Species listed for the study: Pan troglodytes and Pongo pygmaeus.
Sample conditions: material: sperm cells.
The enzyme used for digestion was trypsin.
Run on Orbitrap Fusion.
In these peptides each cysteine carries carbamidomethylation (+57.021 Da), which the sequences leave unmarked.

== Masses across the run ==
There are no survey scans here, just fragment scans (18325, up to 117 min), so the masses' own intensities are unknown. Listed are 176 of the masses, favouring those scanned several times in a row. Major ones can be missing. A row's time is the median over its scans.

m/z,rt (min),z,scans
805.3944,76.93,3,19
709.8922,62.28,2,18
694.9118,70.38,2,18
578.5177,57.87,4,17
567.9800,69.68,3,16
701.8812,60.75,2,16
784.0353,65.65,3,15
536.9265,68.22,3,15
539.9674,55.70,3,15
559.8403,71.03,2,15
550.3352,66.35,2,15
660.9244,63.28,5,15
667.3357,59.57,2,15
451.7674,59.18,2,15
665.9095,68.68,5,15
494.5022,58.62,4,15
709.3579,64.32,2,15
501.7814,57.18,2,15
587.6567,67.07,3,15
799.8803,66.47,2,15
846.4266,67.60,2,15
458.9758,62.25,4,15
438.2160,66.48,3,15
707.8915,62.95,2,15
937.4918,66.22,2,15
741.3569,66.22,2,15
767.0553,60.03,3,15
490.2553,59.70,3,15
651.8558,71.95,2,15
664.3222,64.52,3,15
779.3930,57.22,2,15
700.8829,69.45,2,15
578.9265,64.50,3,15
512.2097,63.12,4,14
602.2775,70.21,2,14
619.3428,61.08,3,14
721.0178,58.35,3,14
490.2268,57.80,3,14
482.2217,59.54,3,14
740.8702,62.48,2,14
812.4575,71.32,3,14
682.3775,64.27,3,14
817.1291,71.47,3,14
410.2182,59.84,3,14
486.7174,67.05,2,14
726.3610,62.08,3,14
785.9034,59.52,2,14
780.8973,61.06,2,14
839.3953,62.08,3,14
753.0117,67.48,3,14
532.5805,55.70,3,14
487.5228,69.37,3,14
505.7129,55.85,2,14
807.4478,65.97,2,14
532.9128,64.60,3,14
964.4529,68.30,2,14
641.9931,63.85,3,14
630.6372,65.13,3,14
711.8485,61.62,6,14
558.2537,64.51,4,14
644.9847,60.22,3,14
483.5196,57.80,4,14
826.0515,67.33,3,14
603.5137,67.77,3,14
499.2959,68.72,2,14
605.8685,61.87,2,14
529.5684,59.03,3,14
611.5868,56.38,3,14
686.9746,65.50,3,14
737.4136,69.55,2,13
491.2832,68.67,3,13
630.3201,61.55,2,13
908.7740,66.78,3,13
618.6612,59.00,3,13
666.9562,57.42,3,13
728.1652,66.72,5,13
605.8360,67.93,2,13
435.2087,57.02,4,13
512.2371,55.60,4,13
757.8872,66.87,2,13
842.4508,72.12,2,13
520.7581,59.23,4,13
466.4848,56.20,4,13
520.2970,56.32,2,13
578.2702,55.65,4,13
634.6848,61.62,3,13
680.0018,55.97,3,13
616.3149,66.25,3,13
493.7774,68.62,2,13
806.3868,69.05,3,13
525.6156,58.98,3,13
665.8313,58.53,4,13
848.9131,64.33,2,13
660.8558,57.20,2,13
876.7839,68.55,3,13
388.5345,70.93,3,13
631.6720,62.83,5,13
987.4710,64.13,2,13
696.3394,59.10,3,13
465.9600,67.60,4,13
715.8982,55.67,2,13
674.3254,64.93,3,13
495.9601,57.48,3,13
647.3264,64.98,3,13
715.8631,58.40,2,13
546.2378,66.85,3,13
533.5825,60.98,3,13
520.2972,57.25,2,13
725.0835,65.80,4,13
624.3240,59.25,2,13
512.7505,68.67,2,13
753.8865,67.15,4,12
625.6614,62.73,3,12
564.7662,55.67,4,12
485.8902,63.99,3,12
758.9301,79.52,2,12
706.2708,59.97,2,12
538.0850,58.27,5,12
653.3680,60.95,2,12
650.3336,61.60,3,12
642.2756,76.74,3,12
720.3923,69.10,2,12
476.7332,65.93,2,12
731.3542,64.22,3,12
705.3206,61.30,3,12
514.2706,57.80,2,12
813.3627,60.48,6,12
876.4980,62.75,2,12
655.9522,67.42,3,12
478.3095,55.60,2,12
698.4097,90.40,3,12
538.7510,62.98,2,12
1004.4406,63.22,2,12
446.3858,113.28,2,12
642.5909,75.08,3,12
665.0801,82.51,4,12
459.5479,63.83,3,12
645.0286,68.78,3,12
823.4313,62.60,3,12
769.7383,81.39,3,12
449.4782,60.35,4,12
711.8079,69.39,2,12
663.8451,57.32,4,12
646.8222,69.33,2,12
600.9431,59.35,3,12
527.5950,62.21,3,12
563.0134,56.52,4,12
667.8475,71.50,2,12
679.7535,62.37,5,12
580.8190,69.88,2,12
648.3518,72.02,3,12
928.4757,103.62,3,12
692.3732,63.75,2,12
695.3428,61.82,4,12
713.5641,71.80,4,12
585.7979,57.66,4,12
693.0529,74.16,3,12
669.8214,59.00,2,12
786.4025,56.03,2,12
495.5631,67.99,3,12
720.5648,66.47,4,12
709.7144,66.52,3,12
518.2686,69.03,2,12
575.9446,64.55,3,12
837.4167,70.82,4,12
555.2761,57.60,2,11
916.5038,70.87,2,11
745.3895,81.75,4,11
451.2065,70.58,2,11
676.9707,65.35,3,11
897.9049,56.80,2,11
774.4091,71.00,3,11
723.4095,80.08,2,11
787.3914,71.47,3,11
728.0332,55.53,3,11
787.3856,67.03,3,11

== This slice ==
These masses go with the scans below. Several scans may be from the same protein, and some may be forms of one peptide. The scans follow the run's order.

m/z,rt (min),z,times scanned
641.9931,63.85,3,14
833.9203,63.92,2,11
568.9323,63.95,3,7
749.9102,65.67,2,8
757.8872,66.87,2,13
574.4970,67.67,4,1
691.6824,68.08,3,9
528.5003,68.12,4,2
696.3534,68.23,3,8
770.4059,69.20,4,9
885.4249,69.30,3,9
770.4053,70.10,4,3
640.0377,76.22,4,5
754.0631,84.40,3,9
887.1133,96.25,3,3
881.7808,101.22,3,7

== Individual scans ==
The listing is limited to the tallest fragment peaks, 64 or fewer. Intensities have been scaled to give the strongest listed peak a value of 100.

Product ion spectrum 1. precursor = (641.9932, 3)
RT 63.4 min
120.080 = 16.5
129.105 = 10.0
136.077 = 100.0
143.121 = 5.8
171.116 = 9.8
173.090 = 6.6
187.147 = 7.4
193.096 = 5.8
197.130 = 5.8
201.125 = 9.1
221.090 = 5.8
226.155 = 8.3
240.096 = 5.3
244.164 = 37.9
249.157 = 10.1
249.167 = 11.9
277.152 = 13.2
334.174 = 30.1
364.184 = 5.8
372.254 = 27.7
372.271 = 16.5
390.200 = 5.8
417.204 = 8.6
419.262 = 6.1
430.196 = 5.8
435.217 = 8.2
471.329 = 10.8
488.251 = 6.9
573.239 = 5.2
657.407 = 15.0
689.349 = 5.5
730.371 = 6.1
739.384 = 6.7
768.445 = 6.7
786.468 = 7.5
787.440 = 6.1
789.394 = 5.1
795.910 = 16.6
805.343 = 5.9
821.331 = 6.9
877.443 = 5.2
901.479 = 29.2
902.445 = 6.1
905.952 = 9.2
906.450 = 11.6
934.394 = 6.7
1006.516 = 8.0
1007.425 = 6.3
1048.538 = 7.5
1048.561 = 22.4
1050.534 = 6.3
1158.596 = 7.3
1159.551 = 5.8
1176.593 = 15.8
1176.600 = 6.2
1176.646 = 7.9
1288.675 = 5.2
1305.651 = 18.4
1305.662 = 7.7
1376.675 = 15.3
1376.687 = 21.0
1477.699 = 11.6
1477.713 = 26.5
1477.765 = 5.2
Fragment ions: 120.08: Imm-F; 136.08: Imm-Y; 143.12: a2+; 173.09: TA internal; 193.10: GY-CO internal; 221.09: GY internal; 226.16: y2-H2O+; 244.16: y2+; 249.16: YL-CO internal; 277.15: YL internal; 334.17: b3+; 372.25: y3+; 471.33: y4+; 657.41: y5+; 730.37: b7-H2O+; 739.38: y12++; 768.45: y6-H2O+; 795.91: y13++; 877.44: y14++; 901.48: y7+; 905.95: y15++; 906.45: y15++ 13C; 1048.54: y8+; 1158.60: y9-H2O+; 1176.60: y9+; 1305.65: y10+; 1376.69: y11+; 1477.71: y12+
Suggested sequence: LGYLTAEQFDEWVKPK - high, 99%
From: Fumarate hydratase, mitochondrial (FH, K7C227)

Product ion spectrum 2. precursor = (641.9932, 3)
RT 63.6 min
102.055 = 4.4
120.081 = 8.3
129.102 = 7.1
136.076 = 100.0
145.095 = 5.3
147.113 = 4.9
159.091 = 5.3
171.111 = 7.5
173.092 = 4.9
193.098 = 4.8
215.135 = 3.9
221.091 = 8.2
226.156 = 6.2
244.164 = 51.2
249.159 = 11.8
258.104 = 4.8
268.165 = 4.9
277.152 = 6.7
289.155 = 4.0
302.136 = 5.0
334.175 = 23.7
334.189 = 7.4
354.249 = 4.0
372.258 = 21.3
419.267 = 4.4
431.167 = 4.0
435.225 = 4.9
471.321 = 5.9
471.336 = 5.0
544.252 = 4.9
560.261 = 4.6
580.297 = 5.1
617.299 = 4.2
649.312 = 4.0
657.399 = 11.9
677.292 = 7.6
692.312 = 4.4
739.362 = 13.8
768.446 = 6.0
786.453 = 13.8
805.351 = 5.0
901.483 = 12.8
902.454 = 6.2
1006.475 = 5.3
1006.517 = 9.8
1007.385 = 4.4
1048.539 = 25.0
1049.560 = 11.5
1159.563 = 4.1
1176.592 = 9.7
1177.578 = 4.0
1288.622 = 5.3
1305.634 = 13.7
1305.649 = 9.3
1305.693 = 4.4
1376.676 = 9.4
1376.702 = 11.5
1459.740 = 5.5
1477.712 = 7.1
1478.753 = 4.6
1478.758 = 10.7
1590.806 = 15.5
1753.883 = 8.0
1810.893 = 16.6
Same precursor as scan 1 and at about the same time. Recurring here: scan 1's y4+, y5+, y7+, y8+, y9+, y10+, y11+ and y12+.
Fragment ions: 102.06: Imm-E; 120.08: Imm-F; 129.10: y1-H2O+; 136.08: Imm-Y; 145.10: TA-CO internal; 147.11: y1+; 159.09: Imm-W; 171.11: b2+; 173.09: TA internal; 193.10: GY-CO internal; 221.09: GY internal; 226.16: y2-H2O+; 244.16: y2+; 249.16: YL-CO internal; 258.10: EQ internal; 277.15: YL internal; 334.18: b3+; 354.25: y3-H2O+; 372.26: y3+; 435.23: GYLT internal; 471.34: y4+; 580.30: y9-NH3++; 657.40: y5+; 739.36: y12++; 768.45: y6-H2O+; 786.45: y6+; 901.48: y7+; 1006.48: b9-NH3+; 1048.54: y8+; 1159.56: y9-NH3+; 1176.59: y9+; 1288.62: y10-NH3+; 1305.65: y10+; 1376.68: y11+; 1459.74: y12-H2O+; 1477.71: y12+; 1590.81: y13+; 1753.88: y14+; 1810.89: y15+
Suggested sequence: LGYLTAEQFDEWVKPK - high, 99%
From: Fumarate hydratase, mitochondrial (FH, K7C227)

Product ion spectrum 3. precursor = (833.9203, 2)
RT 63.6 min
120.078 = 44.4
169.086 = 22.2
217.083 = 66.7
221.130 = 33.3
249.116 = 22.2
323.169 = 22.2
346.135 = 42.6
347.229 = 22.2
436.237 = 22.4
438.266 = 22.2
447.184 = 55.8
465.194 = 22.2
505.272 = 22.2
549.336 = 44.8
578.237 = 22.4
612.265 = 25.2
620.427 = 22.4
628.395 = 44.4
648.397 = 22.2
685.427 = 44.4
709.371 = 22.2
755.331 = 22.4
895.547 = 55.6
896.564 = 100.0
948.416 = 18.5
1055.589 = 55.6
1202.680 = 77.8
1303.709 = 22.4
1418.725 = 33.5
Fragment ions: 120.08: Imm-F; 217.08: DT internal; 221.13: a2+; 346.14: b3-H2O+; 347.23: y3+; 447.18: b4-H2O+; 465.19: b4+; 549.34: PLGPAL internal; 612.27: b5+; 628.40: y6+; 685.43: y7+; 895.55: y9+; 1055.59: y10+; 1202.68: y11+; 1303.71: y12+; 1418.73: y13+
Suggested sequence: TFDTFCPLGPALVTK - high, 99%
From: FAHD2A isoform 2 (CK820_G0053928, A0A6D2WU37)

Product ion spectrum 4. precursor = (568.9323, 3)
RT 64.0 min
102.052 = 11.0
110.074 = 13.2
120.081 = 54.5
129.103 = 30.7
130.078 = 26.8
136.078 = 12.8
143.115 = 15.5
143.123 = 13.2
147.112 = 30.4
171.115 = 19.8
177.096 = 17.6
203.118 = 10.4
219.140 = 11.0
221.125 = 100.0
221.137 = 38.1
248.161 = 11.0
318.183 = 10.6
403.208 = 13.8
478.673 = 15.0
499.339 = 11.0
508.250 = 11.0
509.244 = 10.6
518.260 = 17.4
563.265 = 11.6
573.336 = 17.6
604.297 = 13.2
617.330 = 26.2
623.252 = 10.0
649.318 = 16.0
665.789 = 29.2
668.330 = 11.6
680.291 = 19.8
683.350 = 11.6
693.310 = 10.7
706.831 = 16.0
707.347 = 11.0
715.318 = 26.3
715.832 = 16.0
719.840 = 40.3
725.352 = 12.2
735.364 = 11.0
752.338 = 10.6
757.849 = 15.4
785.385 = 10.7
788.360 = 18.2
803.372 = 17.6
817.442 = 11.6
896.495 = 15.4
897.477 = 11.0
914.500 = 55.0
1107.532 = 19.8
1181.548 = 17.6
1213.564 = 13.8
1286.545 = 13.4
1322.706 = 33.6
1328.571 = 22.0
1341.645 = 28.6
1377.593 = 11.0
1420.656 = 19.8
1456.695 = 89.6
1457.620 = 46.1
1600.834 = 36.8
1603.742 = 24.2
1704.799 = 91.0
Fragment ions: none made
Suggested sequence: unknown

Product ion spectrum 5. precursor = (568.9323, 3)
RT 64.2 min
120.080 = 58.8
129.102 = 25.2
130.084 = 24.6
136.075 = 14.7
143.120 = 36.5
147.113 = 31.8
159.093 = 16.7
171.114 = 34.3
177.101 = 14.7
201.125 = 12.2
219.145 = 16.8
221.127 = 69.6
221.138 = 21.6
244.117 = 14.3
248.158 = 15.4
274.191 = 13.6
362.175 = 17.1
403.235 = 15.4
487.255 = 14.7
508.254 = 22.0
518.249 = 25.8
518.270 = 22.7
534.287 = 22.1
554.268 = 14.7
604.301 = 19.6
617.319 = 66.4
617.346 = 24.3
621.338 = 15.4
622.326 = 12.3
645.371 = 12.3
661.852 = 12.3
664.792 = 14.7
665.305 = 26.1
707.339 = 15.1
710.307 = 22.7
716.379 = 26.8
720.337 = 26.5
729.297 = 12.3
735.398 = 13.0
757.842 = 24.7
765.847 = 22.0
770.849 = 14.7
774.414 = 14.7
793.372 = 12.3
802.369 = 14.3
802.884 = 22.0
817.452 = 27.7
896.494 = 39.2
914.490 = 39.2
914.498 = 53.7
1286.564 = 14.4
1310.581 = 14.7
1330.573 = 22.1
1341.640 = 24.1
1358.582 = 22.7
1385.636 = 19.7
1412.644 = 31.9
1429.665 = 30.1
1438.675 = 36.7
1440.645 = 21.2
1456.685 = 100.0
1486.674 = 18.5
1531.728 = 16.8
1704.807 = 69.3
Fragment ions: none made
Suggested sequence: unassigned

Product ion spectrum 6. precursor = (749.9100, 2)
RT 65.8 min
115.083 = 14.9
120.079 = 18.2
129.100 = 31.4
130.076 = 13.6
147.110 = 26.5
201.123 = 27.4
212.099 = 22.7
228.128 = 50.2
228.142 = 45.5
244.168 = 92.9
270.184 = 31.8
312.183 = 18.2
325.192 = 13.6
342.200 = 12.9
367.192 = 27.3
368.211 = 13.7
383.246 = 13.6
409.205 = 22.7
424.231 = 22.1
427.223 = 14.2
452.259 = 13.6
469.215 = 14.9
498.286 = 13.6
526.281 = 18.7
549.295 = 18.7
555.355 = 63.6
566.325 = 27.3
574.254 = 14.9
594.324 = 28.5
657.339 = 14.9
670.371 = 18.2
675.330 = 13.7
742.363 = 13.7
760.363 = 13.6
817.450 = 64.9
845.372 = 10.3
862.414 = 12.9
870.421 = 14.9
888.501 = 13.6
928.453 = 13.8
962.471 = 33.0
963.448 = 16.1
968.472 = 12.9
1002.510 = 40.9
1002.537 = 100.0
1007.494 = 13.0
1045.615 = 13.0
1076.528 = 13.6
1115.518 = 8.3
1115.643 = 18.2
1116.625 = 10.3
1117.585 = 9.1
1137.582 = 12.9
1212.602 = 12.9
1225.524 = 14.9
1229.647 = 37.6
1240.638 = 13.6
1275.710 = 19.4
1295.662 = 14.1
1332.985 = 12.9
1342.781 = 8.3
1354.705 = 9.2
Fragment ions: 120.08: Imm-F; 129.10: a2+; 147.11: y1+; 244.17: y2+; 270.18: b3+; 367.19: b4-NH3+; 427.22: DPTL internal; 549.30: y10-H2O++; 555.36: y5+; 594.32: b6-NH3+; 670.37: y6+; 817.45: y7+; 888.50: y8+; 1002.54: y9+; 1212.60: y11-NH3+; 1229.65: y11+
Suggested sequence: GVINLNAFDPTLPK - high, 99%
From: a variant or close relative of FAHD2A isoform 2 (CK820_G0053928, A0A6D2WU37)

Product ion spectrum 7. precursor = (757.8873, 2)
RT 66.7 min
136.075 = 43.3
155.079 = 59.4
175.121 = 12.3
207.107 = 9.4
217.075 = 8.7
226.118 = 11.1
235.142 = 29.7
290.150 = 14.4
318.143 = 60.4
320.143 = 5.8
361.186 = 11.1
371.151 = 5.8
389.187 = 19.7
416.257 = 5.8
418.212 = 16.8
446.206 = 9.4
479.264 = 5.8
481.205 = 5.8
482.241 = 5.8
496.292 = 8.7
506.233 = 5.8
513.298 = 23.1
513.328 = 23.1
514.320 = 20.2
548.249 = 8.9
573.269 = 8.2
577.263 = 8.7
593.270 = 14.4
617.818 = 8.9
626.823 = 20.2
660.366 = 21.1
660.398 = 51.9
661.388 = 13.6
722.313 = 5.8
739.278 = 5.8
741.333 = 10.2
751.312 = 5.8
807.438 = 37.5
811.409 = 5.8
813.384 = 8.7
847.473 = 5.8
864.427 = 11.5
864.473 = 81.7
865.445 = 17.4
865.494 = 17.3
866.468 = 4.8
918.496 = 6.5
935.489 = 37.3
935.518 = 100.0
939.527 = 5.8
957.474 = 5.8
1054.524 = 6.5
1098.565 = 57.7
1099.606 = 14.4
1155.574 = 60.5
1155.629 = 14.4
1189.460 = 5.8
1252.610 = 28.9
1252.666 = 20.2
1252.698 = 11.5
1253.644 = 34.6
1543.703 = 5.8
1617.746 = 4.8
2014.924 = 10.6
Fragment ions: 136.08: Imm-Y; 175.12: y1+; 235.14: a2+; 318.14: PGY internal; 416.26: y3+; 496.29: y4-NH3+; 593.27: PGYAGF internal; 626.82: y11++; 660.37: y5+; 807.44: y6+; 864.47: y7+; 918.50: y8-NH3+; 935.52: y8+; 1098.57: y9+; 1155.57: y10+; 1252.67: y11+
Suggested sequence: YVPGYAGFFPQLR - high, 99%
From: Ciliary microtubule inner protein 2A (CIMIP2A, H2R0T3)

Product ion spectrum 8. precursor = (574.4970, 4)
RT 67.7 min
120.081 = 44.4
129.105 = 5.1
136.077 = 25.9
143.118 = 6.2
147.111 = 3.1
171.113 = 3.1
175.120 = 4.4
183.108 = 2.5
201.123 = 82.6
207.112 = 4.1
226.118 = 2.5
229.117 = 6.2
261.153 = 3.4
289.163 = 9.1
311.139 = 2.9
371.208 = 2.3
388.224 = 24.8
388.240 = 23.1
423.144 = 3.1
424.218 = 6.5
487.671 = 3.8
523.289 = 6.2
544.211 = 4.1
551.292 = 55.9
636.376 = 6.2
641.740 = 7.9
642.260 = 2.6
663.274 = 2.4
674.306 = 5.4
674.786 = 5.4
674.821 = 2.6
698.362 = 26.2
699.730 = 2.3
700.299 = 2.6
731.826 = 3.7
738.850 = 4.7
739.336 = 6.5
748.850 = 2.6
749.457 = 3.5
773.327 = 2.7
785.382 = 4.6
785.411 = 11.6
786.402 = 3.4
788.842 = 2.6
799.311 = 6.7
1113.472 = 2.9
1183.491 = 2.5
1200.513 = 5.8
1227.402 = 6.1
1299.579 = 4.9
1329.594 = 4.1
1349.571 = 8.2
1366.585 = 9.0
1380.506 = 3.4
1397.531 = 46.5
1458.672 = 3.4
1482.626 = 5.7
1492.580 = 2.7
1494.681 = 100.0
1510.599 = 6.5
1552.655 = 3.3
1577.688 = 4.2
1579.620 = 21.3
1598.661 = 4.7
Fragment ions: 120.08: Imm-F; 136.08: Imm-Y; 143.12: a2+; 171.11: b2+; 175.12: y1+; 201.12: IS internal; 229.12: DL internal; 289.16: y2+; 311.14: FY internal; 371.21: y3-NH3+; 388.22: y3+; 551.29: y4+; 674.79: y11-H2O++; 698.36: y5+; 785.38: y6+; 1349.57: y11-NH3+; 1366.59: y11+; 1397.53: b13+; 1492.58: b14-H2O+; 1510.60: b14+; 1579.62: b15-H2O+
Suggested sequence: AVISPDGECSIDDLSFYVNR and a calcium ion in place of two protons (+37.947 Da), position not fixed by the fragments - low, 40%
From: AKAP4 isoform 1 (CK820_G0047716, A0A2J8JH75), if the peptide is right

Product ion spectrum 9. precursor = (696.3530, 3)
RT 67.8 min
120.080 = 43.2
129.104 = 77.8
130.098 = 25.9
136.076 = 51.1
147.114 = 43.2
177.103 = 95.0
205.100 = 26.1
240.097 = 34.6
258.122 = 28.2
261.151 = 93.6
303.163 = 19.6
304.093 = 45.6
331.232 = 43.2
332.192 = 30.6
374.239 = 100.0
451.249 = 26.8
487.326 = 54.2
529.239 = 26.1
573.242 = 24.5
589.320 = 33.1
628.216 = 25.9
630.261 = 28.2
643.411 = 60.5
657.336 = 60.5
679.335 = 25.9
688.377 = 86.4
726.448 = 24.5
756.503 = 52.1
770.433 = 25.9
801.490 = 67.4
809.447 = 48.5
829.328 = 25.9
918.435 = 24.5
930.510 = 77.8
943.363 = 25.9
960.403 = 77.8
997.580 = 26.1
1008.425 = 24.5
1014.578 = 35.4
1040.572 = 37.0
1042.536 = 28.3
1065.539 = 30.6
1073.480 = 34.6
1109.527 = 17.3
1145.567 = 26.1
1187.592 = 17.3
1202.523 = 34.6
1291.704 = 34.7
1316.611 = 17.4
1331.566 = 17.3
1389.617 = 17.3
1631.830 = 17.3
Fragment ions: none made
Suggested sequence: not identified

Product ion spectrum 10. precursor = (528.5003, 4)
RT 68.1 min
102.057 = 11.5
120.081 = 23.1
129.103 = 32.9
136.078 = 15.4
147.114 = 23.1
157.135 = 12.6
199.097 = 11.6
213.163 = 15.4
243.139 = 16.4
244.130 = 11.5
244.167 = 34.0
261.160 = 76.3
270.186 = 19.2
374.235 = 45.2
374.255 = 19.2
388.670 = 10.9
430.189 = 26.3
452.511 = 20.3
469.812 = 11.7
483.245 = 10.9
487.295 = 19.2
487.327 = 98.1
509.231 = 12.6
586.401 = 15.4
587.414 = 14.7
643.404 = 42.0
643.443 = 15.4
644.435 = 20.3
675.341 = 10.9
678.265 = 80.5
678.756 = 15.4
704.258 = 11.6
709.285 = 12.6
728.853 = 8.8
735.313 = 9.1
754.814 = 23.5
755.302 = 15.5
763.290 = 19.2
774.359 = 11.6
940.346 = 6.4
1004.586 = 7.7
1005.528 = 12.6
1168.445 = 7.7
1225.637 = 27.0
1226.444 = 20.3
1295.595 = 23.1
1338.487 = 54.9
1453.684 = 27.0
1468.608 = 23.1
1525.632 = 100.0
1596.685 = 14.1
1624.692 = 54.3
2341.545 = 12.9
Fragment ions: 102.06: Imm-E; 129.10: y1-H2O+; 147.11: y1+; 213.16: VI internal; 244.13: y2-NH3+; 244.17: y4++; 261.16: y2+; 374.24: y3+; 430.19: b4+; 487.33: y4+; 586.40: y5+; 643.40: y6+; 678.27: b11++; 754.81: b13-NH3++; 1338.49: b11-NH3+; 1468.61: b12+; 1525.63: b13+; 1624.69: b14+
Suggested sequence: KGDEVQCEIEELGVIINK plus a calcium ion in place of two protons (+37.947 Da), site not determined - fairly high, 90%
From: FAHD2A isoform 2 (CK820_G0053928, A0A6D2WU37)

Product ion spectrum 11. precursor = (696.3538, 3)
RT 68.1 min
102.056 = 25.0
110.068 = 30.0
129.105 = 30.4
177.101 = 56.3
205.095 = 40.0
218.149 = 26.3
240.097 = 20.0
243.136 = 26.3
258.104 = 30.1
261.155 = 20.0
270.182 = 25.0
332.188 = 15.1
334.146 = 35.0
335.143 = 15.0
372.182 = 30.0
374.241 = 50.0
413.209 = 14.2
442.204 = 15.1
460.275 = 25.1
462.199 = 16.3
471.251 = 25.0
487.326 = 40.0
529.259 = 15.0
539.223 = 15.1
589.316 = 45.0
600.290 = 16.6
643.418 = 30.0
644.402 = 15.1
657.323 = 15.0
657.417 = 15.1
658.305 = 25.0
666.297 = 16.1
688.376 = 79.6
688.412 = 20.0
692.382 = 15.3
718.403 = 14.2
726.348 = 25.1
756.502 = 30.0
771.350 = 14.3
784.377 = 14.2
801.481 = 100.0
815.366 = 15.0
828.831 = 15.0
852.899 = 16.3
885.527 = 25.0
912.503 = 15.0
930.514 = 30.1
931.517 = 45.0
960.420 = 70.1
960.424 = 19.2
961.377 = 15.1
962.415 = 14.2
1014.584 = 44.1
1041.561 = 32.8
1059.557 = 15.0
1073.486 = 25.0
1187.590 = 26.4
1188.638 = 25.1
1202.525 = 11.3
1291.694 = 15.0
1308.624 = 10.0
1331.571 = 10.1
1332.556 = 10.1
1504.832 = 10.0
Relative to scan 10, this peptide measures about 23.93 Da lighter. The peaks in common include that scan's y2+, y3+, y4+ and y6+. Shifted by that mass, divided by the ion's charge: scan 10's b11++ to 666.30.
Fragment ions: 102.06: Imm-E; 261.16: y2+; 270.18: LGV internal; 374.24: y3+; 487.33: y4+; 529.26: b5+; 643.42: y6+; 657.32: b6+; 666.30: b11++; 756.50: y7+; 885.53: y8+; 960.42: b8+; 1014.58: y9+; 1073.49: b9+; 1202.53: b10+; 1331.57: b11+
Suggested sequence: KGDEVQCE[Methyl]IEELGVIINK - fairly high, 90%
From: FAHD2A isoform 2 (CK820_G0053928, A0A6D2WU37)

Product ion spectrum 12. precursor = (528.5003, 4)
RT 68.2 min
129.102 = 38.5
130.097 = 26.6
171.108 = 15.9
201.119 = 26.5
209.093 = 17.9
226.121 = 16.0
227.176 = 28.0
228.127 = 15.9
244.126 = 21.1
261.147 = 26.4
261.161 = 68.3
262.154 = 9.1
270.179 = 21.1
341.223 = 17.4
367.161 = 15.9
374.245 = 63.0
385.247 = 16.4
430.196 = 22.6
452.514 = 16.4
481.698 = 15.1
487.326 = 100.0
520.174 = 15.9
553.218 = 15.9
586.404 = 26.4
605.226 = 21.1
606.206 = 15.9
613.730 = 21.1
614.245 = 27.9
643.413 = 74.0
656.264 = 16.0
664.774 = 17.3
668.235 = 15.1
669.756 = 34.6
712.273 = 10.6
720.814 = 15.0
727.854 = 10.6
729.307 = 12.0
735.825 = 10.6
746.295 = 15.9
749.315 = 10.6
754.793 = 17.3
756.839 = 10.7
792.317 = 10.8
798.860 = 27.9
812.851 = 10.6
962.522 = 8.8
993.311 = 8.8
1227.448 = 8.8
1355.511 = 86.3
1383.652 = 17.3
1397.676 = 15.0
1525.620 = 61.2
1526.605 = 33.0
Fragment ions: 129.10: y1-H2O+; 227.18: II internal; 244.13: y2-NH3+; 374.25: y3+; 430.20: b4+; 487.33: y4+; 586.40: y5+; 605.23: b10-NH3++; 613.73: b10++; 643.41: y6+; 669.76: b11-NH3++; 727.85: y12++; 754.79: b13-NH3++; 812.85: b14++; 1355.51: b11+; 1525.62: b13+
Suggested sequence: KGDEVQCEIEELGVIINK, carrying a calcium ion in place of two protons (+37.947 Da) at an undetermined site - low, 40%
From: FAHD2A isoform 2 (CK820_G0053928, A0A6D2WU37), if the peptide is right

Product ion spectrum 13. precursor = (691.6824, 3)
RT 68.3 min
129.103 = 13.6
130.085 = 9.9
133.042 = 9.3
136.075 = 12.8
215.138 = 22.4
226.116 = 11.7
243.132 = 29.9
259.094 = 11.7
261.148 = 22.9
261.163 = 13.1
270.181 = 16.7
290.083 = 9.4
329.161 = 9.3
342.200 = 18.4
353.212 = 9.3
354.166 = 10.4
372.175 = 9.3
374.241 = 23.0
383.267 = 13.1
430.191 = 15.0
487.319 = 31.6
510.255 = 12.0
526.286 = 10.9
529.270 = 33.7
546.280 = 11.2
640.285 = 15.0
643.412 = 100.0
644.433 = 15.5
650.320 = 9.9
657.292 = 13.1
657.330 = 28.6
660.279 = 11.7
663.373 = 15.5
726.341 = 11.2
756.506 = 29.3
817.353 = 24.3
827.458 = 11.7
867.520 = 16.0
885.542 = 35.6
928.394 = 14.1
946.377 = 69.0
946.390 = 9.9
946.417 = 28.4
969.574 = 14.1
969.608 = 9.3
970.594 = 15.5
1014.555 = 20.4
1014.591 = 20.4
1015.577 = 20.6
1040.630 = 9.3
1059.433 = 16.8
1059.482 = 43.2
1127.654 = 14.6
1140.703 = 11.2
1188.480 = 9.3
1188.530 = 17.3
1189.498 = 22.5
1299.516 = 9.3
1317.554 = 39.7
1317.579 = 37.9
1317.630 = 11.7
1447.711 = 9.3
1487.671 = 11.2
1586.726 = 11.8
Relative to scan 11, the neutral mass is about 14.01 Da lighter. Recurring here: scan 11's b5+, b6+, y3+, y4+, y6+, y7+, y8+ and y9+. Shifted by that mass: scan 11's b8+ to 946.39, b9+ to 1059.48, b10+ to 1188.53, b11+ to 1317.55.
Fragment ions: 129.10: y1-H2O+; 130.09: y1-NH3+; 133.04: Imm-C(cam); 259.09: EE internal; 270.18: LGV internal; 290.08: CE internal; 329.16: b6++; 354.17: EIE-H2O internal; 372.18: EIE internal; 374.24: y3+; 383.27: LGVI internal; 430.19: b4+; 487.32: y4+; 529.27: b5+; 640.29: b6-NH3+; 643.41: y6+; 657.33: b6+; 756.51: y7+; 817.35: b7+; 867.52: y8-H2O+; 885.54: y8+; 928.39: b8-H2O+; 946.39: b8+; 1014.59: y9+; 1059.48: b9+; 1127.65: y10+; 1188.53: b10+; 1317.55: b11+; 1487.67: b13+; 1586.73: b14+
Suggested sequence: KGDEVQCEIEELGVIINK - high, 99%
From: FAHD2A isoform 2 (CK820_G0053928, A0A6D2WU37)

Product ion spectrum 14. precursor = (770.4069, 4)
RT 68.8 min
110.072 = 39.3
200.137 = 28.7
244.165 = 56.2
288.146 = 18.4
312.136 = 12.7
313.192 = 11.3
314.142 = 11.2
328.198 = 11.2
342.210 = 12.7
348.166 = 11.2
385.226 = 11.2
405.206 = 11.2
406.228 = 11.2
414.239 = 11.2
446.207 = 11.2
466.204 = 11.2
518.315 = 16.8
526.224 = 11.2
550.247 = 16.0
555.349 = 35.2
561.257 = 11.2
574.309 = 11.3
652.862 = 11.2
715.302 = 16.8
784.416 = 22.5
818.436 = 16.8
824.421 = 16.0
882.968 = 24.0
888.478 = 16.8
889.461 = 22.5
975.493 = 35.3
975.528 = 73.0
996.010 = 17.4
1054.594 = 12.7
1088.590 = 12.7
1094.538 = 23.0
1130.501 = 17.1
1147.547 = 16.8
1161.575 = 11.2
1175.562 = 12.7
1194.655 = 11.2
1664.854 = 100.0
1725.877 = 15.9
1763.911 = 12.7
Fragment ions: 110.07: Imm-H; 244.17: y2+; 288.15: b3-H2O+; 518.32: b5+; 555.35: y5+; 652.86: b13-H2O++; 784.42: y16-H2O++; 824.42: b18-NH3++; 888.48: y8+; 975.53: y9+; 996.01: b21++; 1088.59: y10+; 1664.85: b18+; 1763.91: b19+
Suggested sequence: APHLVGPHLGLETGNGGGVINLSAFDPTLPK - fairly high, 90%
From: FAHD2A isoform 2 (CK820_G0053928, A0A6D2WU37)

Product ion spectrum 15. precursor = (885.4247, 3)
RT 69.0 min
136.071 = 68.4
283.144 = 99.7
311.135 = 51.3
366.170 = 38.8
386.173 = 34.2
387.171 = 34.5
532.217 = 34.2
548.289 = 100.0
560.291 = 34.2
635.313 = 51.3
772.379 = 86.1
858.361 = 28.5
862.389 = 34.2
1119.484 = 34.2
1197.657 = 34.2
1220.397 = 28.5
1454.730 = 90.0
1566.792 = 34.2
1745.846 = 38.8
Fragment ions: 283.14: a2+; 311.14: b2+; 548.29: y4+; 635.31: y5+; 772.38: y6+; 1197.66: y10+; 1454.73: y12+; 1745.85: y14+
Suggested sequence: YFVGEEALYQQEALQLHSPFER - fairly high, 90%
From: Actin related protein T2 (ACTRT2, H2PXV4)

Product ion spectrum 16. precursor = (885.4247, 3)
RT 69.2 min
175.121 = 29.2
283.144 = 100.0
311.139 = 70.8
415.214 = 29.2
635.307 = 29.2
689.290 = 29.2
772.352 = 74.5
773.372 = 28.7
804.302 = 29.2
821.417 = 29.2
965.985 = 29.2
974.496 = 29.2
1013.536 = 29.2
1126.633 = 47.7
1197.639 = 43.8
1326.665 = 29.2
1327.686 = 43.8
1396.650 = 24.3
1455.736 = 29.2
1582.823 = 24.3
The same precursor as scan 15 and at about the same time. Recurring here: scan 15's b2+, y5+ and y10+.
Fragment ions: 175.12: y1+; 283.14: a2+; 311.14: b2+; 635.31: y5+; 1013.54: y8+; 1197.64: y10+; 1326.67: y11+; 1582.82: y13+
Suggested sequence: YFVGEEALYQQEALQLHSPFER - fairly high, 90%
From: Actin related protein T2 (ACTRT2, H2PXV4)

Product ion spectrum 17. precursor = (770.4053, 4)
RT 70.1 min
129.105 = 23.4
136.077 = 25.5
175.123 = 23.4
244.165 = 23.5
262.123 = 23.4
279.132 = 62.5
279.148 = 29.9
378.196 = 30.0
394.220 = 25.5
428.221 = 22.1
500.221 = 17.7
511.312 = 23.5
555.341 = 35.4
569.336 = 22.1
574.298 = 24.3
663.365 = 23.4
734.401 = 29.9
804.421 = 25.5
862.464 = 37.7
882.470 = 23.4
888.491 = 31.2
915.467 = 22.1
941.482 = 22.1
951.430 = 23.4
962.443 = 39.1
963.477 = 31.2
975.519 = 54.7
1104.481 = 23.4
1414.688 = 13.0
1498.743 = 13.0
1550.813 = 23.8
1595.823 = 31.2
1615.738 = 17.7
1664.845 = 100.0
Same precursor as scan 14. Shared peaks include scan 14's b18+, y2+, y5+, y8+ and y9+.
Fragment ions: 244.17: y2+; 555.34: y5+; 804.42: b17++; 882.47: b19++; 888.49: y8+; 975.52: y9+; 1550.81: b16+; 1664.85: b18+
Suggested sequence: APHLVGPHLGLETGNGGGVINLSAFDPTLPK - fairly high, 90%
From: FAHD2A isoform 2 (CK820_G0053928, A0A6D2WU37)

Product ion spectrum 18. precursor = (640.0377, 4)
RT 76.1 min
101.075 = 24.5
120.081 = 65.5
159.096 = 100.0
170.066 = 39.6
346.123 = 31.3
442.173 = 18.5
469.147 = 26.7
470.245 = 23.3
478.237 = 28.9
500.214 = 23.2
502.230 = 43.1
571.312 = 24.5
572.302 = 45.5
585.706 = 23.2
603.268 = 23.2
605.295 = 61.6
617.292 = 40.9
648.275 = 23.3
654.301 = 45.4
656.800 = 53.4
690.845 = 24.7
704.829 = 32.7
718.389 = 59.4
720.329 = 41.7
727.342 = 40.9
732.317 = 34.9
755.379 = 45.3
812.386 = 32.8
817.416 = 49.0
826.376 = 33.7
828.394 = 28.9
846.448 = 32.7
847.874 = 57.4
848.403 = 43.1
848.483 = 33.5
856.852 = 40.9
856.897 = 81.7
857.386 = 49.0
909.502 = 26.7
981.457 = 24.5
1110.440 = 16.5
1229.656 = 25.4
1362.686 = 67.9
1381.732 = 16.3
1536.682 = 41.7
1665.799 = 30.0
Fragment ions: 500.21: y8++; 648.28: y11-NH3++; 656.80: y11++; 704.83: y12-NH3++; 718.39: y6+; 828.39: y14++; 846.45: y7+; 847.87: y15-H2O++; 856.90: y15++; 1110.44: y9-H2O+; 1536.68: y13-H2O+
Suggested sequence: WNTDNTLGTEIAIEDQICQGLK plus a calcium ion in place of two protons (+37.947 Da), site not determined - low, 40%
From: Non-selective voltage-gated ion channel VDAC2 (CK820_G0007811, A0A2J8NU54), if the peptide is right

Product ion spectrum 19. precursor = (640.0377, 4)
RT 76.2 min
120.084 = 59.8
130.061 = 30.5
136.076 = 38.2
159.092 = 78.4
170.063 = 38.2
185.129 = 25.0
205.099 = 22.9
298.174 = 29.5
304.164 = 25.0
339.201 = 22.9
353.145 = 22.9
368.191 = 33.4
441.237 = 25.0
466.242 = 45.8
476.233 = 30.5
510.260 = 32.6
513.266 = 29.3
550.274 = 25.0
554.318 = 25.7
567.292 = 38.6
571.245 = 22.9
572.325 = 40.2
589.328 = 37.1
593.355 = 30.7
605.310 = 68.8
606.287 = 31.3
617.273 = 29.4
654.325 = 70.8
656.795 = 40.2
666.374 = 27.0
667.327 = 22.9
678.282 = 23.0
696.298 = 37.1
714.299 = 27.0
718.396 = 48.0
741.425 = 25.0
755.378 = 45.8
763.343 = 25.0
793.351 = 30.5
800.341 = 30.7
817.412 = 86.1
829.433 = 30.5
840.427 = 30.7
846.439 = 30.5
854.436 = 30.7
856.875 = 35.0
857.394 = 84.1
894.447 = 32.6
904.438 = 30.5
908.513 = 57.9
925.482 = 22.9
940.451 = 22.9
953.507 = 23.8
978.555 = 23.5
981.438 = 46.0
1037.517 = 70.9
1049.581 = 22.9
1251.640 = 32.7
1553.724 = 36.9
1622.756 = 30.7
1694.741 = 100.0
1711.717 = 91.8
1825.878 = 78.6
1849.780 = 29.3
Fragment ions: 159.09: Imm-W; 605.31: y5+; 656.80: y11++; 718.40: y6+; 829.43: y7-NH3+; 846.44: y7+; 904.44: y16-H2O++; 1711.72: b15+; 1825.88: y16+
Suggested sequence: WNTDNTLGTEIAIEDQICQGLK plus a calcium ion in place of two protons (+37.947 Da), site not determined - low, 40%
From: Non-selective voltage-gated ion channel VDAC2 (CK820_G0007811, A0A2J8NU54), if the peptide is right

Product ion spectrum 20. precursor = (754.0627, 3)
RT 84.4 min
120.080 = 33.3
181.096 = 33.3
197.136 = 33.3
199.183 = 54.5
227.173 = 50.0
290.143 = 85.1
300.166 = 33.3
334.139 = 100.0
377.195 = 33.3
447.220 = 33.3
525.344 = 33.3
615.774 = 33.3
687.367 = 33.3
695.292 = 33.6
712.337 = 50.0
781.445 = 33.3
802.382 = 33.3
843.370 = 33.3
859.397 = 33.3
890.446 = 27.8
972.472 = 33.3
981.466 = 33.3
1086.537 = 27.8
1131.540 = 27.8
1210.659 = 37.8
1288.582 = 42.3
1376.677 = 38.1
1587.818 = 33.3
Fragment ions: 120.08: Imm-F; 199.18: a2+; 227.17: b2+; 290.14: y2+; 334.14: FGE internal; 447.22: LFGE internal; 695.29: y6-NH3+; 712.34: y6+; 859.40: y7+; 972.47: y8+; 1587.82: y15+
Suggested sequence: ILFGEIVLSGGTTLFHGLDDR - fairly high, 90%
From: Actin related protein T2 (ACTRT2, H2PXV4)

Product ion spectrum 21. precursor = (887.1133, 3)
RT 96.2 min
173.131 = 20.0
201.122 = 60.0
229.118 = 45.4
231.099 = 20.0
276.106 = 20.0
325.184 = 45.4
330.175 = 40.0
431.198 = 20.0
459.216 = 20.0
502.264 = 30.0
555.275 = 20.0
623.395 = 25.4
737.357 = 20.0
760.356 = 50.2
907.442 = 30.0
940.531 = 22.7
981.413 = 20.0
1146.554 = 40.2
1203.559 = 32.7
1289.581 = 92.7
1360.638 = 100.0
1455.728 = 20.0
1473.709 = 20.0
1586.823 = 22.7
Fragment ions: 201.12: a2+; 229.12: b2+; 231.10: TE internal; 459.22: b4+; 737.36: y13++; 760.36: y6+; 907.44: y7+; 1289.58: y11+; 1360.64: y12+; 1455.73: y13-H2O+; 1473.71: y13+; 1586.82: y14+
Suggested sequence: DITELLM[Oxidation]QLLLASGHTFPCQLDK - fairly high, 90%
From: Actin related protein T2 (ACTRT2, H2PXV4)

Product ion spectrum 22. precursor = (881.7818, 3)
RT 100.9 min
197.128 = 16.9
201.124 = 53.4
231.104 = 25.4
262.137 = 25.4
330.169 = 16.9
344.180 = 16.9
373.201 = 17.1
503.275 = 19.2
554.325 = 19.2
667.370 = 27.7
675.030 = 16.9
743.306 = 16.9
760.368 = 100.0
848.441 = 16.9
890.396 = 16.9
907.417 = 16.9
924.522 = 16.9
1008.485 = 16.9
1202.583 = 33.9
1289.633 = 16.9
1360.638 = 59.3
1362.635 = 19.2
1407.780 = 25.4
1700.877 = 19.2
Fragment ions: 201.12: a2+; 262.14: y2+; 330.17: b3+; 344.18: ITE internal; 503.28: y4+; 667.37: b6-H2O+; 760.37: y6+; 890.40: y7-NH3+; 907.42: y7+; 1008.49: y8+; 1202.58: y10+; 1360.64: y12+
Suggested sequence: DITELLMQLLLASGHTFPCQLDK - fairly high, 90%
From: Actin related protein T2 (ACTRT2, H2PXV4)

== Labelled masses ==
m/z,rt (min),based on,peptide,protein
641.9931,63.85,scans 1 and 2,LGYLTAEQFDEWVKPK,"Fumarate hydratase, mitochondrial (K7C227)"
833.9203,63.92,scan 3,TFDTFCPLGPALVTK,FAHD2A isoform 2 (A0A6D2WU37)
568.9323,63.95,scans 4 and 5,unknown,-
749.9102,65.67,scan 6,GVINLNAFDPTLPK,a variant or close relative of FAHD2A isoform 2 (A0A6D2WU37)
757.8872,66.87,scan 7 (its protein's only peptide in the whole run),YVPGYAGFFPQLR,CIMIP2A (rests on one peptide)
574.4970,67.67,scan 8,AVISPDGECSIDDLSFYVNR with a calcium ion in place of two protons (+37.947 Da); the site is not settled (only a guess),"AKAP4 isoform 1 (A0A2J8JH75), if the peptide is right"
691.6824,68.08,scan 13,KGDEVQCEIEELGVIINK,FAHD2A isoform 2 (A0A6D2WU37)
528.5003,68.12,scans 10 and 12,KGDEVQCEIEELGVIINK + a calcium ion in place of two protons (+37.947 Da) (site open),FAHD2A isoform 2 (A0A6D2WU37)
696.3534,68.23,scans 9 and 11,KGDEVQCE[Methyl]IEELGVIINK,FAHD2A isoform 2 (A0A6D2WU37)
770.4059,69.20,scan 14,APHLVGPHLGLETGNGGGVINLSAFDPTLPK,FAHD2A isoform 2 (A0A6D2WU37)
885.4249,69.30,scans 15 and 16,YFVGEEALYQQEALQLHSPFER,ACTRT2
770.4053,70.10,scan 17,APHLVGPHLGLETGNGGGVINLSAFDPTLPK,FAHD2A isoform 2 (A0A6D2WU37)
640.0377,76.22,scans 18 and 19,WNTDNTLGTEIAIEDQICQGLK with a calcium ion in place of two protons (+37.947 Da); the site is not settled (only a guess),"Non-selective voltage-gated ion channel VDAC2 (A0A2J8NU54), if the peptide is right"
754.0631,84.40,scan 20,ILFGEIVLSGGTTLFHGLDDR,ACTRT2
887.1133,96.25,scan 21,DITELLM[Oxidation]QLLLASGHTFPCQLDK,ACTRT2
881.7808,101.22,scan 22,DITELLMQLLLASGHTFPCQLDK,ACTRT2

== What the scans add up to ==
- Scans 3, 6, 10, 11, 13, 14 and 17: 4 peptides of FAHD2A isoform 2 (CK820_G0053928, A0A6D2WU37) or of its close relatives. Scan 12 may belong here too.
- Scans 15, 16, 20, 21 and 22: 3 peptides of Actin related protein T2 (ACTRT2, H2PXV4). These scans cover residues 56-77, 188-210 and 294-314 of its 377 residues.